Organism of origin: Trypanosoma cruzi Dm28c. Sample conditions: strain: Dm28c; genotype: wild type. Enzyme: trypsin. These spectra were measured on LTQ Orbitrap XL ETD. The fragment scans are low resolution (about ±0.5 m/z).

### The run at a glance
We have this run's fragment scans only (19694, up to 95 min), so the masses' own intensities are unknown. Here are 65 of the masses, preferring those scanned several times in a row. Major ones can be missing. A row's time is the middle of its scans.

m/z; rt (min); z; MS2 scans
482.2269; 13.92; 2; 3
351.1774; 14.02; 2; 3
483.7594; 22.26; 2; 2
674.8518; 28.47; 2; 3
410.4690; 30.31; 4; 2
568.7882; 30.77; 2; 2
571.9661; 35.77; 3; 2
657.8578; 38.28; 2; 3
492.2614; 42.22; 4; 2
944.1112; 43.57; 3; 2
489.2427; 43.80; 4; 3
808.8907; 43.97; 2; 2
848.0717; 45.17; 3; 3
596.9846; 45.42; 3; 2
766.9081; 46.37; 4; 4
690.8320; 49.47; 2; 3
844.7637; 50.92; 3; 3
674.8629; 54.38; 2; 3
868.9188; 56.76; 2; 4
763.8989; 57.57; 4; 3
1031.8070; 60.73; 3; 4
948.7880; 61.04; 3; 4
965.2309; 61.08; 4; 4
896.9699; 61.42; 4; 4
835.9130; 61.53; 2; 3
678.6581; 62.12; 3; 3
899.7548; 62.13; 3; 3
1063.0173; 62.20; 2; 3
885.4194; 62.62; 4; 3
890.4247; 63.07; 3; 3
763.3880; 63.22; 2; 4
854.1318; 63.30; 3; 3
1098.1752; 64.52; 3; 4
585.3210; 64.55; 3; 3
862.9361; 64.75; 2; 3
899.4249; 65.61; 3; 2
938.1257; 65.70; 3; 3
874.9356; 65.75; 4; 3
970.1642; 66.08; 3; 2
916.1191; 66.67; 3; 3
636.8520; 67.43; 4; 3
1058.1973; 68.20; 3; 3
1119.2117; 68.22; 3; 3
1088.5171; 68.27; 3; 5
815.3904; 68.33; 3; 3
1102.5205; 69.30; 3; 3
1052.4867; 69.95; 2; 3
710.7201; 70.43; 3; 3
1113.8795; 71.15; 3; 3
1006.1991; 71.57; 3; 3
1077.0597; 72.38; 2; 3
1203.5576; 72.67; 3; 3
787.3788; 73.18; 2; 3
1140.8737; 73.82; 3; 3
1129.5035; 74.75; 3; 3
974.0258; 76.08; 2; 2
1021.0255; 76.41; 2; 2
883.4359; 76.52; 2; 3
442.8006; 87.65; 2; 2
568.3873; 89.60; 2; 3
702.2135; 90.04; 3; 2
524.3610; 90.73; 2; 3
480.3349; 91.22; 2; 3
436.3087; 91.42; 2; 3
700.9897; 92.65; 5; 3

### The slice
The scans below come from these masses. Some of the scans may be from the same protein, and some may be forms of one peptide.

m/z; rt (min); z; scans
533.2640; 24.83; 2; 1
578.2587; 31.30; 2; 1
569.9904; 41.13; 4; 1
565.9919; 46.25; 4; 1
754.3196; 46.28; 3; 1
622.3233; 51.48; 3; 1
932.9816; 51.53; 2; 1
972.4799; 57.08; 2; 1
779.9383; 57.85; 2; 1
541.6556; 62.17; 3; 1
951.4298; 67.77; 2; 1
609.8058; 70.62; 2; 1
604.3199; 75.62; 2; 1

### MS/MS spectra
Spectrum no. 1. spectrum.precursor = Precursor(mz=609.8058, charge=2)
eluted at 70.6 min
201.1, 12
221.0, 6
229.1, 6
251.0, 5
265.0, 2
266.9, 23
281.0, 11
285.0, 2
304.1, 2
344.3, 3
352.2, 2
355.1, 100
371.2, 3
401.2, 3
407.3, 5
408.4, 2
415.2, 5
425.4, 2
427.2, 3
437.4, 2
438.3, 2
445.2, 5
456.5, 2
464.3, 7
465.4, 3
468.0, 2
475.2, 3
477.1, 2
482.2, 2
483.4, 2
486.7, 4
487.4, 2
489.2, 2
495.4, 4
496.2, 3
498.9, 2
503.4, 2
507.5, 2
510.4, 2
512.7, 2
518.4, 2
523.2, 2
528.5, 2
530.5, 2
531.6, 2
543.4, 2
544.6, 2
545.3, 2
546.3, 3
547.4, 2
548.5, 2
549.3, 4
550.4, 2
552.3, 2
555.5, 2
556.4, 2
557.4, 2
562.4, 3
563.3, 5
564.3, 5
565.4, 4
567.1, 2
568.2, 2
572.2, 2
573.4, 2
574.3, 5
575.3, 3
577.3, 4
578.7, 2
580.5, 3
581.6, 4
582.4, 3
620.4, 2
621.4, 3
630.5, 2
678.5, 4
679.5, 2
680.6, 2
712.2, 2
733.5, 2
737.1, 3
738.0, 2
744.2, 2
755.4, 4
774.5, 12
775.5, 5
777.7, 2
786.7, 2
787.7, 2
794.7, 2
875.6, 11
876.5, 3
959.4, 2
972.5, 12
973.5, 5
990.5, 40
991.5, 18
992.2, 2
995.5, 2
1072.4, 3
Fragment ions:
y3: 407.3
y4: 464.3
y6: 774.5
y7: 875.6
y8: 990.5
b2: 229.1
b3: 344.3
b4: 445.2
b6: 755.4
b8: 959.4
b9: 1072.4
y8-H2O: 972.5
b4-H2O: 427.2
a2: 201.1
y3 isotope: 408.4
y4 isotope: 465.4
y6 isotope: 775.5
y7 isotope: 876.5
y8 isotope: 991.5
Top candidate: DIDTYFGFLK
How sure: very high, 98%
Protein: Adenylosuccinate synthetase (TCDM_08690, V5BBP4) (or a close relative)

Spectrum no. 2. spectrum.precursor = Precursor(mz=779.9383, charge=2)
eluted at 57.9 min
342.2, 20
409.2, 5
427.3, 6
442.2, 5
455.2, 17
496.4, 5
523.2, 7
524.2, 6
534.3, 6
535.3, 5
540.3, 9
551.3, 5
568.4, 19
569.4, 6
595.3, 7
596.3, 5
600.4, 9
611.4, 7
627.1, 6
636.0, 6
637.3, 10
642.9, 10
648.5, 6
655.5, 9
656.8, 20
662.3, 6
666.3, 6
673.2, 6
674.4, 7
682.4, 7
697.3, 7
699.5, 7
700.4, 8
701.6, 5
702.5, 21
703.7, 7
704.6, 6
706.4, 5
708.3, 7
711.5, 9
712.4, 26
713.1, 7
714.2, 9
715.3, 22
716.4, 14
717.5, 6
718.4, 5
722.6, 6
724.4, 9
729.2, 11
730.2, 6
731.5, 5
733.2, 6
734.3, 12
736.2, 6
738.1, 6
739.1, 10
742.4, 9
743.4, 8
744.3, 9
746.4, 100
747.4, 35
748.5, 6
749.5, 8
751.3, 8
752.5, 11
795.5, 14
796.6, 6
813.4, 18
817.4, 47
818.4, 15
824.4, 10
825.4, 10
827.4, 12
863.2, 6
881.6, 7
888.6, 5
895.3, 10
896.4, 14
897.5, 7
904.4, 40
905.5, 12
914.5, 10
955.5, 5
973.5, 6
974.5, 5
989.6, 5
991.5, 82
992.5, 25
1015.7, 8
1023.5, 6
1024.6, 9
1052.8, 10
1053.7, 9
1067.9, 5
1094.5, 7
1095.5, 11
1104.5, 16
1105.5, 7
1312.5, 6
Fragment ions:
y7: 746.4
y8: 817.4
y8 2+: 409.2
y9: 904.4
y10: 991.5
y11: 1104.5
b3: 342.2
b4: 455.2
b5: 568.4
b6: 655.5
b7: 742.4
b8: 813.4
b10: 1024.6
y10-H2O: 973.5
b6-H2O: 637.3
b7-H2O: 724.4
b8-H2O: 795.5
b11-NH3: 1094.5
a4: 427.3
a5: 540.3
b5 isotope: 569.4
y7 isotope: 747.4
b8-H2O isotope: 796.6
y8 isotope: 818.4
y9 isotope: 905.5
y10 isotope: 992.5
y11 isotope: 1105.5
Top candidate: LLDLLSSAPNSSTLK
How sure: very high, 99%
Protein: Adenylosuccinate synthetase (TCDM_08690, V5BBP4)

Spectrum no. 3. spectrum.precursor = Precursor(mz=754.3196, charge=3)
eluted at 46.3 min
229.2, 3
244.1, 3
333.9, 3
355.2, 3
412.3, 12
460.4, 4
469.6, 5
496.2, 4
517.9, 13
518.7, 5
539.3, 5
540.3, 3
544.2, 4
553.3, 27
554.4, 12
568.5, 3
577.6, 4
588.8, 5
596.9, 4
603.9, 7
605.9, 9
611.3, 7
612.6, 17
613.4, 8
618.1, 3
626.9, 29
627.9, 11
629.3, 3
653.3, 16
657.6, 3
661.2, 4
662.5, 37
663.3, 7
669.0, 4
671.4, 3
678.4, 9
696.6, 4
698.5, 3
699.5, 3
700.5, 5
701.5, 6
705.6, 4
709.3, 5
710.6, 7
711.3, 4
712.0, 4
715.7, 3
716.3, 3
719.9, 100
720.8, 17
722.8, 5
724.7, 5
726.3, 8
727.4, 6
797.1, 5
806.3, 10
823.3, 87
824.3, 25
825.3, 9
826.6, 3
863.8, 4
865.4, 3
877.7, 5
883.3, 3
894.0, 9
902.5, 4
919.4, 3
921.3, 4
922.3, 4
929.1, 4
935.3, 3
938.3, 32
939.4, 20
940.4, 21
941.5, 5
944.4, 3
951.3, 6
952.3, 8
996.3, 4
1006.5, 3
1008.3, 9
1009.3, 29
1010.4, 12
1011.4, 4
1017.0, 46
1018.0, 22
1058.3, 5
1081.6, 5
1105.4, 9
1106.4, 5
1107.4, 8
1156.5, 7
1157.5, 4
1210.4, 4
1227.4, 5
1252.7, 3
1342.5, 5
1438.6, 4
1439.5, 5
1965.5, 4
Fragment ions:
y4: 496.2
y5: 611.3
y6: 726.3
y7: 823.3
y7 2+: 412.3
y8: 938.3
y9: 1009.3
y10: 1156.5
y11: 1227.4
y12: 1342.5
y15 2+: 865.4
y16 2+: 894.0
y17 2+: 951.3
y18 2+: 1017.0
y18 3+: 678.4
y19 2+: 1081.6
b2: 229.2
b7: 806.3
b8: 919.4
b9 2+: 517.9
b10: 1105.4
b10 2+: 553.3
b11: 1252.7
b11 2+: 626.9
b12 2+: 662.5
b13: 1438.6
b13 2+: 719.9
b16 2+: 883.3
y6-NH3: 709.3
y8-NH3: 921.3
b12-H2O 2+: 653.3
y18-NH3 2+ or y18-H2O 2+: 1008.3
y7 isotope: 824.3
y8 isotope: 939.4
y9 isotope: 1010.4
b10 isotope: 1106.4
y10 isotope: 1157.5
b13 isotope: 1439.5
Top candidate: VEMDGHHLDAFADPDDDYAK
How sure: very high, 99%
Protein: Putative cytochrome c oxidase subunit V (C3747_126g102, A0A2V2WHI3)

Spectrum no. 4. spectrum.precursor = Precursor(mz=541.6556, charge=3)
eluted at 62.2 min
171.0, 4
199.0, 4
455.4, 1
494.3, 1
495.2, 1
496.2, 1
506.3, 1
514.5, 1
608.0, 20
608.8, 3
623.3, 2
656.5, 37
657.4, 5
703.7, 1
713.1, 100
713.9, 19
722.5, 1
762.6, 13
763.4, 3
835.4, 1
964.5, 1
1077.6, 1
Fragment ions:
y4: 494.3
y5: 623.3
y7: 835.4
y8: 964.5
y9: 1077.6
y10 2+: 608.0
y11 2+: 656.5
y12 2+: 713.1
y13 2+: 762.6
b2: 199.0
a2: 171.0
Top candidate: VVIPHIELVEYLAK
How sure: very high, 99%
Protein: Putative cytochrome c oxidase subunit V (C3747_126g102, A0A2V2WHI3)

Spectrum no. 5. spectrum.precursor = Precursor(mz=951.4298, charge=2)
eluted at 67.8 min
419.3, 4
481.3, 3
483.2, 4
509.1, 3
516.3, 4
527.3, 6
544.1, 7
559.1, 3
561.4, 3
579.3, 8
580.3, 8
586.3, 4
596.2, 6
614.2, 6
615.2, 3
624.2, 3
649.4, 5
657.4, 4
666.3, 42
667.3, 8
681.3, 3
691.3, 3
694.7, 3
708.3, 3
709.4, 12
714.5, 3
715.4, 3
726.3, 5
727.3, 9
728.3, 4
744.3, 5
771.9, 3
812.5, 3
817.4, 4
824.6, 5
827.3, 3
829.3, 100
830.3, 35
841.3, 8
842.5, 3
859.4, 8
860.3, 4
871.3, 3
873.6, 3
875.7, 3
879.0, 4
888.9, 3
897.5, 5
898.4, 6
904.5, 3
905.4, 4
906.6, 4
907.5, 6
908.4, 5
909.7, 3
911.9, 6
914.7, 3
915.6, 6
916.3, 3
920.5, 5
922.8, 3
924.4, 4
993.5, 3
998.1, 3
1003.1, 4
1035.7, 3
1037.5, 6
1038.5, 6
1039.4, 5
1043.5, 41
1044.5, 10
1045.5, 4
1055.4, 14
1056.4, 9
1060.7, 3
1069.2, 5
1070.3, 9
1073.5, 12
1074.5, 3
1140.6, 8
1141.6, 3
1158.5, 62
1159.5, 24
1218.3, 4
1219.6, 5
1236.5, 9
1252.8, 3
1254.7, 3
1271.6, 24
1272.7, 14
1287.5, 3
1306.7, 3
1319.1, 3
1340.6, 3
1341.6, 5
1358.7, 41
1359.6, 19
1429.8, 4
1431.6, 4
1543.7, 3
Fragment ions:
y3: 419.3
y4: 579.3
y5: 666.3
y6: 829.3
y8: 1043.5
y9: 1158.5
y10: 1271.6
y11: 1358.7
y13: 1543.7
b5: 544.1
b7: 744.3
b8: 859.4
b10: 1073.5
b11: 1236.5
y7-H2O: 924.4
y9-H2O: 1140.6
y11-H2O: 1340.6
y11-NH3: 1341.6
b6-NH3: 614.2
b7-H2O: 726.3
b7-NH3: 727.3
b8-H2O: 841.3
b10-H2O: 1055.4
b11-NH3: 1219.6
a5: 516.3
b6-NH3 isotope: 615.2
y5 isotope: 667.3
b7-NH3 isotope: 728.3
y6 isotope: 830.3
b8-H2O isotope: 842.5
b8 isotope: 860.3
y8 isotope: 1044.5
b10 isotope: 1074.5
y9 isotope: 1159.5
y10 isotope: 1272.7
y11 isotope: 1359.6
Top candidate: GWDNASLDTIYSC[Carbamidomethyl]MLR
How sure: very high, 99%
Protein: Putative cytochrome c oxidase subunit V (C3747_126g102, A0A2V2WHI3)

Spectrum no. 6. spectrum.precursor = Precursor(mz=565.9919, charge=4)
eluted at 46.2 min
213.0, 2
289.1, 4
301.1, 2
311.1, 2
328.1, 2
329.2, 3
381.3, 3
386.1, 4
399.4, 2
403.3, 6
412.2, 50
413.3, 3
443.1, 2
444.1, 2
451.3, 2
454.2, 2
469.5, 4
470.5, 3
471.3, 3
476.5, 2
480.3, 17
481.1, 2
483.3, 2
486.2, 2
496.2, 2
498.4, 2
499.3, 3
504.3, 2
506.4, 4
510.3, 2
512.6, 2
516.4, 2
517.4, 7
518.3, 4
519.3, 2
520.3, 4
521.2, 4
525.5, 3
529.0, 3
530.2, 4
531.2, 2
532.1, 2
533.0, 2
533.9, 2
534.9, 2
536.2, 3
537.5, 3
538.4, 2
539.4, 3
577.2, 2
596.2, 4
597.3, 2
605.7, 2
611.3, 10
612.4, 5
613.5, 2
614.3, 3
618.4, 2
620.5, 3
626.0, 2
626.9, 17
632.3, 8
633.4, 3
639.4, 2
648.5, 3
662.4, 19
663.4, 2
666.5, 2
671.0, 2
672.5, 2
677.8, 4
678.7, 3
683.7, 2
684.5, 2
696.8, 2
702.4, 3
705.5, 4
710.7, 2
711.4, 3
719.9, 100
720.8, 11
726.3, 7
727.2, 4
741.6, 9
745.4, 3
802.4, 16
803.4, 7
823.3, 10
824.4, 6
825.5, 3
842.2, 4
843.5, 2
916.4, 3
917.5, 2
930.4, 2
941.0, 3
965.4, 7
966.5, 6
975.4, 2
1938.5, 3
Same neutral mass as scan 3, at another charge and at about the same time. The peaks in common include that scan's b11 2+, b12 2+, b13 2+, y4, y5, y6, y7 and y7 2+.
Fragment ions:
y3: 381.3
y4: 496.2
y5: 611.3
y6: 726.3
y7: 823.3
y7 2+: 412.2
y11 2+: 614.3
b11 2+: 626.9
b12 2+: 662.4
b13 2+: 719.9
b13 3+: 480.3
b17 2+: 941.0
y5 isotope: 612.4
y6 isotope: 727.2
y7 isotope: 824.4
Top candidate: VEMDGHHLDAFADPDDDYAK
How sure: very high, 99%
Protein: Putative cytochrome c oxidase subunit V (C3747_126g102, A0A2V2WHI3)

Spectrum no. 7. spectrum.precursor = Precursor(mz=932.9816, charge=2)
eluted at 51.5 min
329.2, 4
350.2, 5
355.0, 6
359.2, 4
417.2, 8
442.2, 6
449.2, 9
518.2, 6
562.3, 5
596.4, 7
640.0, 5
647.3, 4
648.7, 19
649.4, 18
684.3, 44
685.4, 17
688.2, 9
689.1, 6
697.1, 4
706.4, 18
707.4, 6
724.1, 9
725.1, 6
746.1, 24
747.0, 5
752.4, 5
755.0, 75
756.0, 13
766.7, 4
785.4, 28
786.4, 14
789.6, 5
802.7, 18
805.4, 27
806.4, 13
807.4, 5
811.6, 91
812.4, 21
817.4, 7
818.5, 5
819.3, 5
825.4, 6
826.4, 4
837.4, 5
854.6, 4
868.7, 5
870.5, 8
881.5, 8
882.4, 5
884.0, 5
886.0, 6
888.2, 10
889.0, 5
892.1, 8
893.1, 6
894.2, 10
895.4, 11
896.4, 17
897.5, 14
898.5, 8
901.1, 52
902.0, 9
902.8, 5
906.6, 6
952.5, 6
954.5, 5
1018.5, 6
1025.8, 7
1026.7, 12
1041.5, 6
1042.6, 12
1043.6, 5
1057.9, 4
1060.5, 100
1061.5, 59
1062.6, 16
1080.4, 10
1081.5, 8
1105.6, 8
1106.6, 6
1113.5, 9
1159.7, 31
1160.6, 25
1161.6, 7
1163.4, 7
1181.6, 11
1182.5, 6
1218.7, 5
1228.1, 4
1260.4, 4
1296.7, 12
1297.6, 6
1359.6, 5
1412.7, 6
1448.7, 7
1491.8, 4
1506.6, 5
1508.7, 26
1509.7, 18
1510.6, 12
Fragment ions:
y3: 417.2
y6: 684.3
y7: 785.4
y9: 1060.5
y10: 1159.7
y11: 1296.7
y11 2+: 648.7
y13: 1508.7
y13 2+: 755.0
y14 2+: 811.6
b8: 805.4
b9: 952.5
b10: 1080.4
b11: 1181.6
b14: 1448.7
y8-NH3: 896.4
y9-H2O: 1042.6
y13-NH3: 1491.8
b7-H2O: 688.2
b11-H2O: 1163.4
a4: 329.2
b7 or y12 2+: 706.4
y16-H2O 2+ or y8-H2O: 895.4
y6 isotope: 685.4
y7 isotope: 786.4
b8 isotope: 806.4
y9-H2O isotope: 1043.6
y9 isotope: 1061.5
b10 isotope: 1081.5
y10 isotope: 1160.6
b11 isotope: 1182.5
y11 isotope: 1297.6
y13 isotope: 1509.7
Top candidate: GADIPDHVFQTPAVIER
How sure: very high, 99%
Protein: Putative cytochrome c oxidase subunit V (C3747_126g102, A0A2V2WHI3)

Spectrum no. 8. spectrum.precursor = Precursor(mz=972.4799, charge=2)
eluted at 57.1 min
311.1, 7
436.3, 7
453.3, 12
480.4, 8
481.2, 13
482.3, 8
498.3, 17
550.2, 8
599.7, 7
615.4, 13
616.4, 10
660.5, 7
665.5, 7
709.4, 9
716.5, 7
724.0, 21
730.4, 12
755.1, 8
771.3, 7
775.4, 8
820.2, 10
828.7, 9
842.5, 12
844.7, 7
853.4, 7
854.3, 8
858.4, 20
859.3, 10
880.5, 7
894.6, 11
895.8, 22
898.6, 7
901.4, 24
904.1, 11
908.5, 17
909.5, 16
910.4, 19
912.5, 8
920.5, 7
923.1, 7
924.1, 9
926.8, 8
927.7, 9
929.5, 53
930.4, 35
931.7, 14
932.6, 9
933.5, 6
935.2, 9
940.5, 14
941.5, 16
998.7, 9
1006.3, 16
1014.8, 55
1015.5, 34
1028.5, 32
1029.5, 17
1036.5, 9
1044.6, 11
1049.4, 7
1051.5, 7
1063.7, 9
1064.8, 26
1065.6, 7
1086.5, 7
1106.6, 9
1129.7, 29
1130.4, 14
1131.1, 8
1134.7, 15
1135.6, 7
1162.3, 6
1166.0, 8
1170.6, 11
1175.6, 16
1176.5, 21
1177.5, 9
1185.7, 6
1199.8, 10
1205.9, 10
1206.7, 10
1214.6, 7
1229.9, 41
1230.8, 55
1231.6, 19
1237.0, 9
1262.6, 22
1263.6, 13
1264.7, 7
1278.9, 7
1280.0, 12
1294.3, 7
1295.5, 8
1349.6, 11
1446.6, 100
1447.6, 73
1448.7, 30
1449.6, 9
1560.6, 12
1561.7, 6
Fragment ions:
y5: 615.4
y6: 730.4
y7: 858.4
y8: 929.5
y9: 1028.5
y10: 1175.6
y11: 1262.6
y12: 1349.6
y13: 1446.6
y13 2+: 724.0
y14: 1560.6
y17 2+: 894.6
y18 2+: 923.1
b6: 498.3
b12: 1086.5
b13: 1214.6
y8-NH3: 912.5
b6-H2O: 480.4
b6-NH3: 481.2
b8-NH3: 665.5
b10-H2O: 898.6
y7 isotope: 859.3
y8 isotope: 930.4
y9 isotope: 1029.5
y11 isotope: 1263.6
y13 isotope: 1447.6
y14 isotope: 1561.7
Top candidate: VGVGANPSSFVAQDYFSAK
How sure: very high, 99%
Protein: Adenylosuccinate synthetase (TCDM_08690, V5BBP4)

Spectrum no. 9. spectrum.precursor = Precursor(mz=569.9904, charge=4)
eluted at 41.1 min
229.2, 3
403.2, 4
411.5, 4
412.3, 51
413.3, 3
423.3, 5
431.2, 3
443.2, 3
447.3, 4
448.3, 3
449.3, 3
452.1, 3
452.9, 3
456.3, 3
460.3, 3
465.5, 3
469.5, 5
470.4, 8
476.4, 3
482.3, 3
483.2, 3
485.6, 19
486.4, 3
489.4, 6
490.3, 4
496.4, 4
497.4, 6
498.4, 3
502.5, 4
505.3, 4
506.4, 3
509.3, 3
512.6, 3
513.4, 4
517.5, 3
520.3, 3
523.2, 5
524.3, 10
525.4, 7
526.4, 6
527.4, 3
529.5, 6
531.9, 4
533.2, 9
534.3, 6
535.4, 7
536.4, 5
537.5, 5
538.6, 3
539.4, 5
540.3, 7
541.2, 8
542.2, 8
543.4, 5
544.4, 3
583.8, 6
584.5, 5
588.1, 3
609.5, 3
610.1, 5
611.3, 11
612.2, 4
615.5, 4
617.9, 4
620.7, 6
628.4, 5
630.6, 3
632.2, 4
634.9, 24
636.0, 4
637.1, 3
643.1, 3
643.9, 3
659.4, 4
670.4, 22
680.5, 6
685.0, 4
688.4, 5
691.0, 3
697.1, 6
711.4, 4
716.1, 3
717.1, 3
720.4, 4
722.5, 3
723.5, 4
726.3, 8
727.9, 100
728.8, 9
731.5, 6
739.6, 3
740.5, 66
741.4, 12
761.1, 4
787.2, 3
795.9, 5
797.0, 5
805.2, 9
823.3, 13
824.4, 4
Compared with scan 6, this peptide measures about 15.99 Da heavier. The peaks in common include scan 6's y5, y6 and y7. Shifted by that mass, divided by the ion's charge: that scan's b12 2+ to 670.4, b13 2+ to 727.9, b13 3+ to 485.6.
Fragment ions:
y5: 611.3
y6: 726.3
y7: 823.3
b2: 229.2
b12 2+: 670.4
b13 2+: 727.9
b13 3+: 485.6
b11 2+ or y17 3+: 634.9
y5 isotope: 612.2
y7 isotope: 824.4
Top candidate: VEM[Oxidation]DGHHLDAFADPDDDYAK
How sure: very high, 99%
Protein: Putative cytochrome c oxidase subunit V (C3747_126g102, A0A2V2WHI3)

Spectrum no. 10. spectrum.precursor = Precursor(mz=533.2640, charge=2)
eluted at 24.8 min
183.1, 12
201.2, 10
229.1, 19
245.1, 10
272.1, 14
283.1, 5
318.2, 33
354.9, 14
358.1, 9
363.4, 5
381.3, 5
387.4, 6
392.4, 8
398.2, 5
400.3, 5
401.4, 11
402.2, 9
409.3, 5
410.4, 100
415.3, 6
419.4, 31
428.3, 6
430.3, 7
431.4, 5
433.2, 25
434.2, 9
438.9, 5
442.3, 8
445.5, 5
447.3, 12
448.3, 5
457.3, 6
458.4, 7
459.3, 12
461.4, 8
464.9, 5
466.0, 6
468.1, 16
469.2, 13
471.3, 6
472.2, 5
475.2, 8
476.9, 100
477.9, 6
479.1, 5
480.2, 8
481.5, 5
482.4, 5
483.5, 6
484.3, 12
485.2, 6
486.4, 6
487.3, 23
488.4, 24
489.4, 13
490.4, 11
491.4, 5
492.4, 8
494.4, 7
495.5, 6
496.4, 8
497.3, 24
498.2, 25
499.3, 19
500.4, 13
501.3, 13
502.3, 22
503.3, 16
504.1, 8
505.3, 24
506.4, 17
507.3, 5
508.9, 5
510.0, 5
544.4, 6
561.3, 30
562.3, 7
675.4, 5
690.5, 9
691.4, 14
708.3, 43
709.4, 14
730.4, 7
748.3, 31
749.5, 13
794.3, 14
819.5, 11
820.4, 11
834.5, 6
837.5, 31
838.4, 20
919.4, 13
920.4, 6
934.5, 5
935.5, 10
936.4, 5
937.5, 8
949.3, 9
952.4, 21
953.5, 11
Fragment ions:
y3: 318.2
y4: 433.2
y5: 561.3
y6: 708.3
y6 2+: 354.9
y7: 837.5
y7 2+: 419.4
y8: 952.4
y8 2+: 476.9
b2: 229.1
b3: 358.1
b4: 505.3
b6: 748.3
b8: 919.4
y6-NH3: 691.4
y7-NH3: 820.4
y7-H2O 2+: 410.4
y8-H2O: 934.5
y8-NH3: 935.5
b6-H2O: 730.4
a2: 201.2
y4 isotope: 434.2
y5 isotope: 562.3
y6 isotope: 709.4
b6 isotope: 749.5
y7 isotope: 838.4
b8 isotope: 920.4
y8-NH3 isotope: 936.4
y8 isotope: 953.5
Top candidate: IDEFKDGNK
How sure: very high, 98%
Protein: Putative cytochrome c oxidase subunit V (C3747_126g102, A0A2V2WHI3)

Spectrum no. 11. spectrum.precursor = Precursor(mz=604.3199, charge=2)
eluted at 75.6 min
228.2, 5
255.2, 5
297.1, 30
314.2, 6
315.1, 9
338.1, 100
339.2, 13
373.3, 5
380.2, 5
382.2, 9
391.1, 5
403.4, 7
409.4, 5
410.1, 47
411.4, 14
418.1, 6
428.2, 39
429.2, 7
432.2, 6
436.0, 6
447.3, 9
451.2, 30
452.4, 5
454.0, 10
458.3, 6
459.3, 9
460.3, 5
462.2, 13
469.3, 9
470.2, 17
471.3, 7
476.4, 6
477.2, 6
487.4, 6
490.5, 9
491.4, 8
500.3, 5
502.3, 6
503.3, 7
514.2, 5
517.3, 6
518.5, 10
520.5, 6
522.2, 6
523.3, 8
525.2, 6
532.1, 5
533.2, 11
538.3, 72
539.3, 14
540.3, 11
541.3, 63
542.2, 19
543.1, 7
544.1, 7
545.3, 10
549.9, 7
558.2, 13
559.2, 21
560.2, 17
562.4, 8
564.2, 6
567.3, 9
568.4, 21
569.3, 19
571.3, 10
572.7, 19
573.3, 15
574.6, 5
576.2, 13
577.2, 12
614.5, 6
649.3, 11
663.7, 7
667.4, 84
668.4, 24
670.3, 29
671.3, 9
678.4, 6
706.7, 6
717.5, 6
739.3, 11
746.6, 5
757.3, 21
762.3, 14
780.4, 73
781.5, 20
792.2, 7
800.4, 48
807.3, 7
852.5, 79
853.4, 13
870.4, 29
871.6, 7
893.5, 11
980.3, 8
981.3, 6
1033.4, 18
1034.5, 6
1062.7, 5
Fragment ions: none made
Top candidate: no peptide assigned

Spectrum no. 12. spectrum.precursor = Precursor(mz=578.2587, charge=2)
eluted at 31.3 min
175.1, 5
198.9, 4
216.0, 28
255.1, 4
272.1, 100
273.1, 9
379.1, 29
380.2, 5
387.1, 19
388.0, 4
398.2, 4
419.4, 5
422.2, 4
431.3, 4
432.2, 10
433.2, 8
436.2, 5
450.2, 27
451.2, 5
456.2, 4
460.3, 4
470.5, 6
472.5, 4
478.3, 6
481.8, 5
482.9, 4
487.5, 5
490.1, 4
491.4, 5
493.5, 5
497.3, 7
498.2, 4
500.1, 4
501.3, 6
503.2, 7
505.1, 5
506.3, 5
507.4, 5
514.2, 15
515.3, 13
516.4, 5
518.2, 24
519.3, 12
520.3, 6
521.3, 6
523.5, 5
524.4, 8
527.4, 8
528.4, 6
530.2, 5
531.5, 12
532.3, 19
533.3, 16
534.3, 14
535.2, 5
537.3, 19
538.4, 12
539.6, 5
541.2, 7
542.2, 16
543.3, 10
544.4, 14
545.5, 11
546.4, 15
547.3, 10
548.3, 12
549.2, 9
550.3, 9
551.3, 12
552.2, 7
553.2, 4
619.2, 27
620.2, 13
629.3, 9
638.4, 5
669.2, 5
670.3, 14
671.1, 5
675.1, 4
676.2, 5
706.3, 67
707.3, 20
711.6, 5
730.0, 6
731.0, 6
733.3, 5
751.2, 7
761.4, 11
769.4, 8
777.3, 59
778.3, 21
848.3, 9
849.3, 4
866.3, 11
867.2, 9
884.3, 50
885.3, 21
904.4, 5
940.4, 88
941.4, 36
Fragment ions:
y1: 175.1
y2: 272.1
y3: 387.1
y4: 518.2
y5: 619.2
y6: 706.3
y7: 777.3
y8: 940.4
b2: 216.0
b3: 379.1
b4: 450.2
b6: 638.4
b7: 769.4
b8: 884.3
y2-NH3: 255.1
b2-NH3: 198.9
b4-H2O: 432.2
b7-H2O: 751.2
b8-H2O: 866.3
a4: 422.2
b3 isotope: 380.2
y3 isotope: 388.0
b4 isotope: 451.2
y6 isotope: 707.3
y7 isotope: 778.3
b8 isotope: 885.3
y8 isotope: 941.4
Top candidate: SQYASTMDPR
How sure: very high, 99%
Protein: Putative cytochrome c oxidase subunit V (C3747_126g102, A0A2V2WHI3)

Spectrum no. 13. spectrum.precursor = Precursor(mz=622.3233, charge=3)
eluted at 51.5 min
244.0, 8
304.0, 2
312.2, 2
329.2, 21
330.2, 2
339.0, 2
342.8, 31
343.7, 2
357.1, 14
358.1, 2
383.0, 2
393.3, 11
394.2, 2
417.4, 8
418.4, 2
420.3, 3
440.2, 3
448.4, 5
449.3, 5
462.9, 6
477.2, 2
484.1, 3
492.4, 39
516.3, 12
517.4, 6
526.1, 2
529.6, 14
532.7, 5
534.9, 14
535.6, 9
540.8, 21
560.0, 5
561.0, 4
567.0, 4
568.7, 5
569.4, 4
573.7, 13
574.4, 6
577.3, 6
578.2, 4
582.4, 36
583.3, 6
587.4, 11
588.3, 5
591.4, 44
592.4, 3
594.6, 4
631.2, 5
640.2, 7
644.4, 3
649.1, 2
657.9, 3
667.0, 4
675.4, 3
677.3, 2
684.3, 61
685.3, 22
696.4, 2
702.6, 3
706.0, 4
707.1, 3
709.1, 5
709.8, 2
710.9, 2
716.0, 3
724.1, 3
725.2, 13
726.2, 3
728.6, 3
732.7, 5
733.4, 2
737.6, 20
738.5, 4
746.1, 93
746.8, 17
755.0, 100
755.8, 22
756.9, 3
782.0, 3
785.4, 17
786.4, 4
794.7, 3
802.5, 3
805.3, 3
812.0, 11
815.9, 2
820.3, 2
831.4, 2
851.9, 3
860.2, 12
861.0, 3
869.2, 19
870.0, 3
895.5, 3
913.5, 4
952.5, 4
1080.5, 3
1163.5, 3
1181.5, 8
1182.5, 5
The same neutral mass as scan 7, in a different charge state and at about the same time. Shared peaks include scan 7's b8, b9, b10, b11, y6, y7 and y13 2+.
Fragment ions:
y4: 516.3
y5: 587.4
y6: 684.3
y6 2+: 342.8
y7: 785.4
y7 2+: 393.3
y8: 913.5
y13 2+: 755.0
y15 2+: 869.2
b3: 244.0
b4: 357.1
b8: 805.3
b9: 952.5
b10: 1080.5
b10 2+: 540.8
b11: 1181.5
b11 2+: 591.4
b13 2+: 675.4
b14 2+: 725.2
y13-H2O 2+: 746.1
b11-H2O: 1163.5
b11-H2O 2+: 582.4
b4 isotope: 358.1
y5 isotope: 588.3
y6 isotope: 685.3
y7 isotope: 786.4
b11 isotope: 1182.5
Top candidate: GADIPDHVFQTPAVIER
How sure: very high, 99%
Protein: Putative cytochrome c oxidase subunit V (C3747_126g102, A0A2V2WHI3)

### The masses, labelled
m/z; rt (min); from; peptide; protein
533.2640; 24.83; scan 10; IDEFKDGNK; Putative cytochrome c oxidase subunit V (A0A2V2WHI3)
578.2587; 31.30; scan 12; SQYASTMDPR; Putative cytochrome c oxidase subunit V (A0A2V2WHI3)
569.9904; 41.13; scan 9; VEM[Oxidation]DGHHLDAFADPDDDYAK; Putative cytochrome c oxidase subunit V (A0A2V2WHI3)
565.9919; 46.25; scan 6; VEMDGHHLDAFADPDDDYAK; Putative cytochrome c oxidase subunit V (A0A2V2WHI3)
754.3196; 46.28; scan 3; VEMDGHHLDAFADPDDDYAK; Putative cytochrome c oxidase subunit V (A0A2V2WHI3)
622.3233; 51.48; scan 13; GADIPDHVFQTPAVIER; Putative cytochrome c oxidase subunit V (A0A2V2WHI3)
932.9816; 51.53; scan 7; GADIPDHVFQTPAVIER; Putative cytochrome c oxidase subunit V (A0A2V2WHI3)
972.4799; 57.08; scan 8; VGVGANPSSFVAQDYFSAK; Adenylosuccinate synthetase (V5BBP4)
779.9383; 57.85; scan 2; LLDLLSSAPNSSTLK; Adenylosuccinate synthetase (V5BBP4)
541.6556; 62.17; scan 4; VVIPHIELVEYLAK; Putative cytochrome c oxidase subunit V (A0A2V2WHI3)
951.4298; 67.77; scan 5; GWDNASLDTIYSC[Carbamidomethyl]MLR; Putative cytochrome c oxidase subunit V (A0A2V2WHI3)
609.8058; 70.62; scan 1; DIDTYFGFLK; Adenylosuccinate synthetase (V5BBP4) (or a close relative)
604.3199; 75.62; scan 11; unknown; -

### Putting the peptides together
- Scans 1, 2 and 8: 3 peptides of Adenylosuccinate synthetase (TCDM_08690, V5BBP4). These scans cover residues 190-204, 238-247 and 380-398 of its 616 residues. 1 of the peptides could also come from a close relative.
- Scans 3, 4, 5, 6, 7, 9, 10, 12 and 13: 6 peptides of Putative cytochrome c oxidase subunit V (C3747_126g102, A0A2V2WHI3). These scans cover residues 22-37, 47-56, 110-143 and 168-193 of its 196 residues.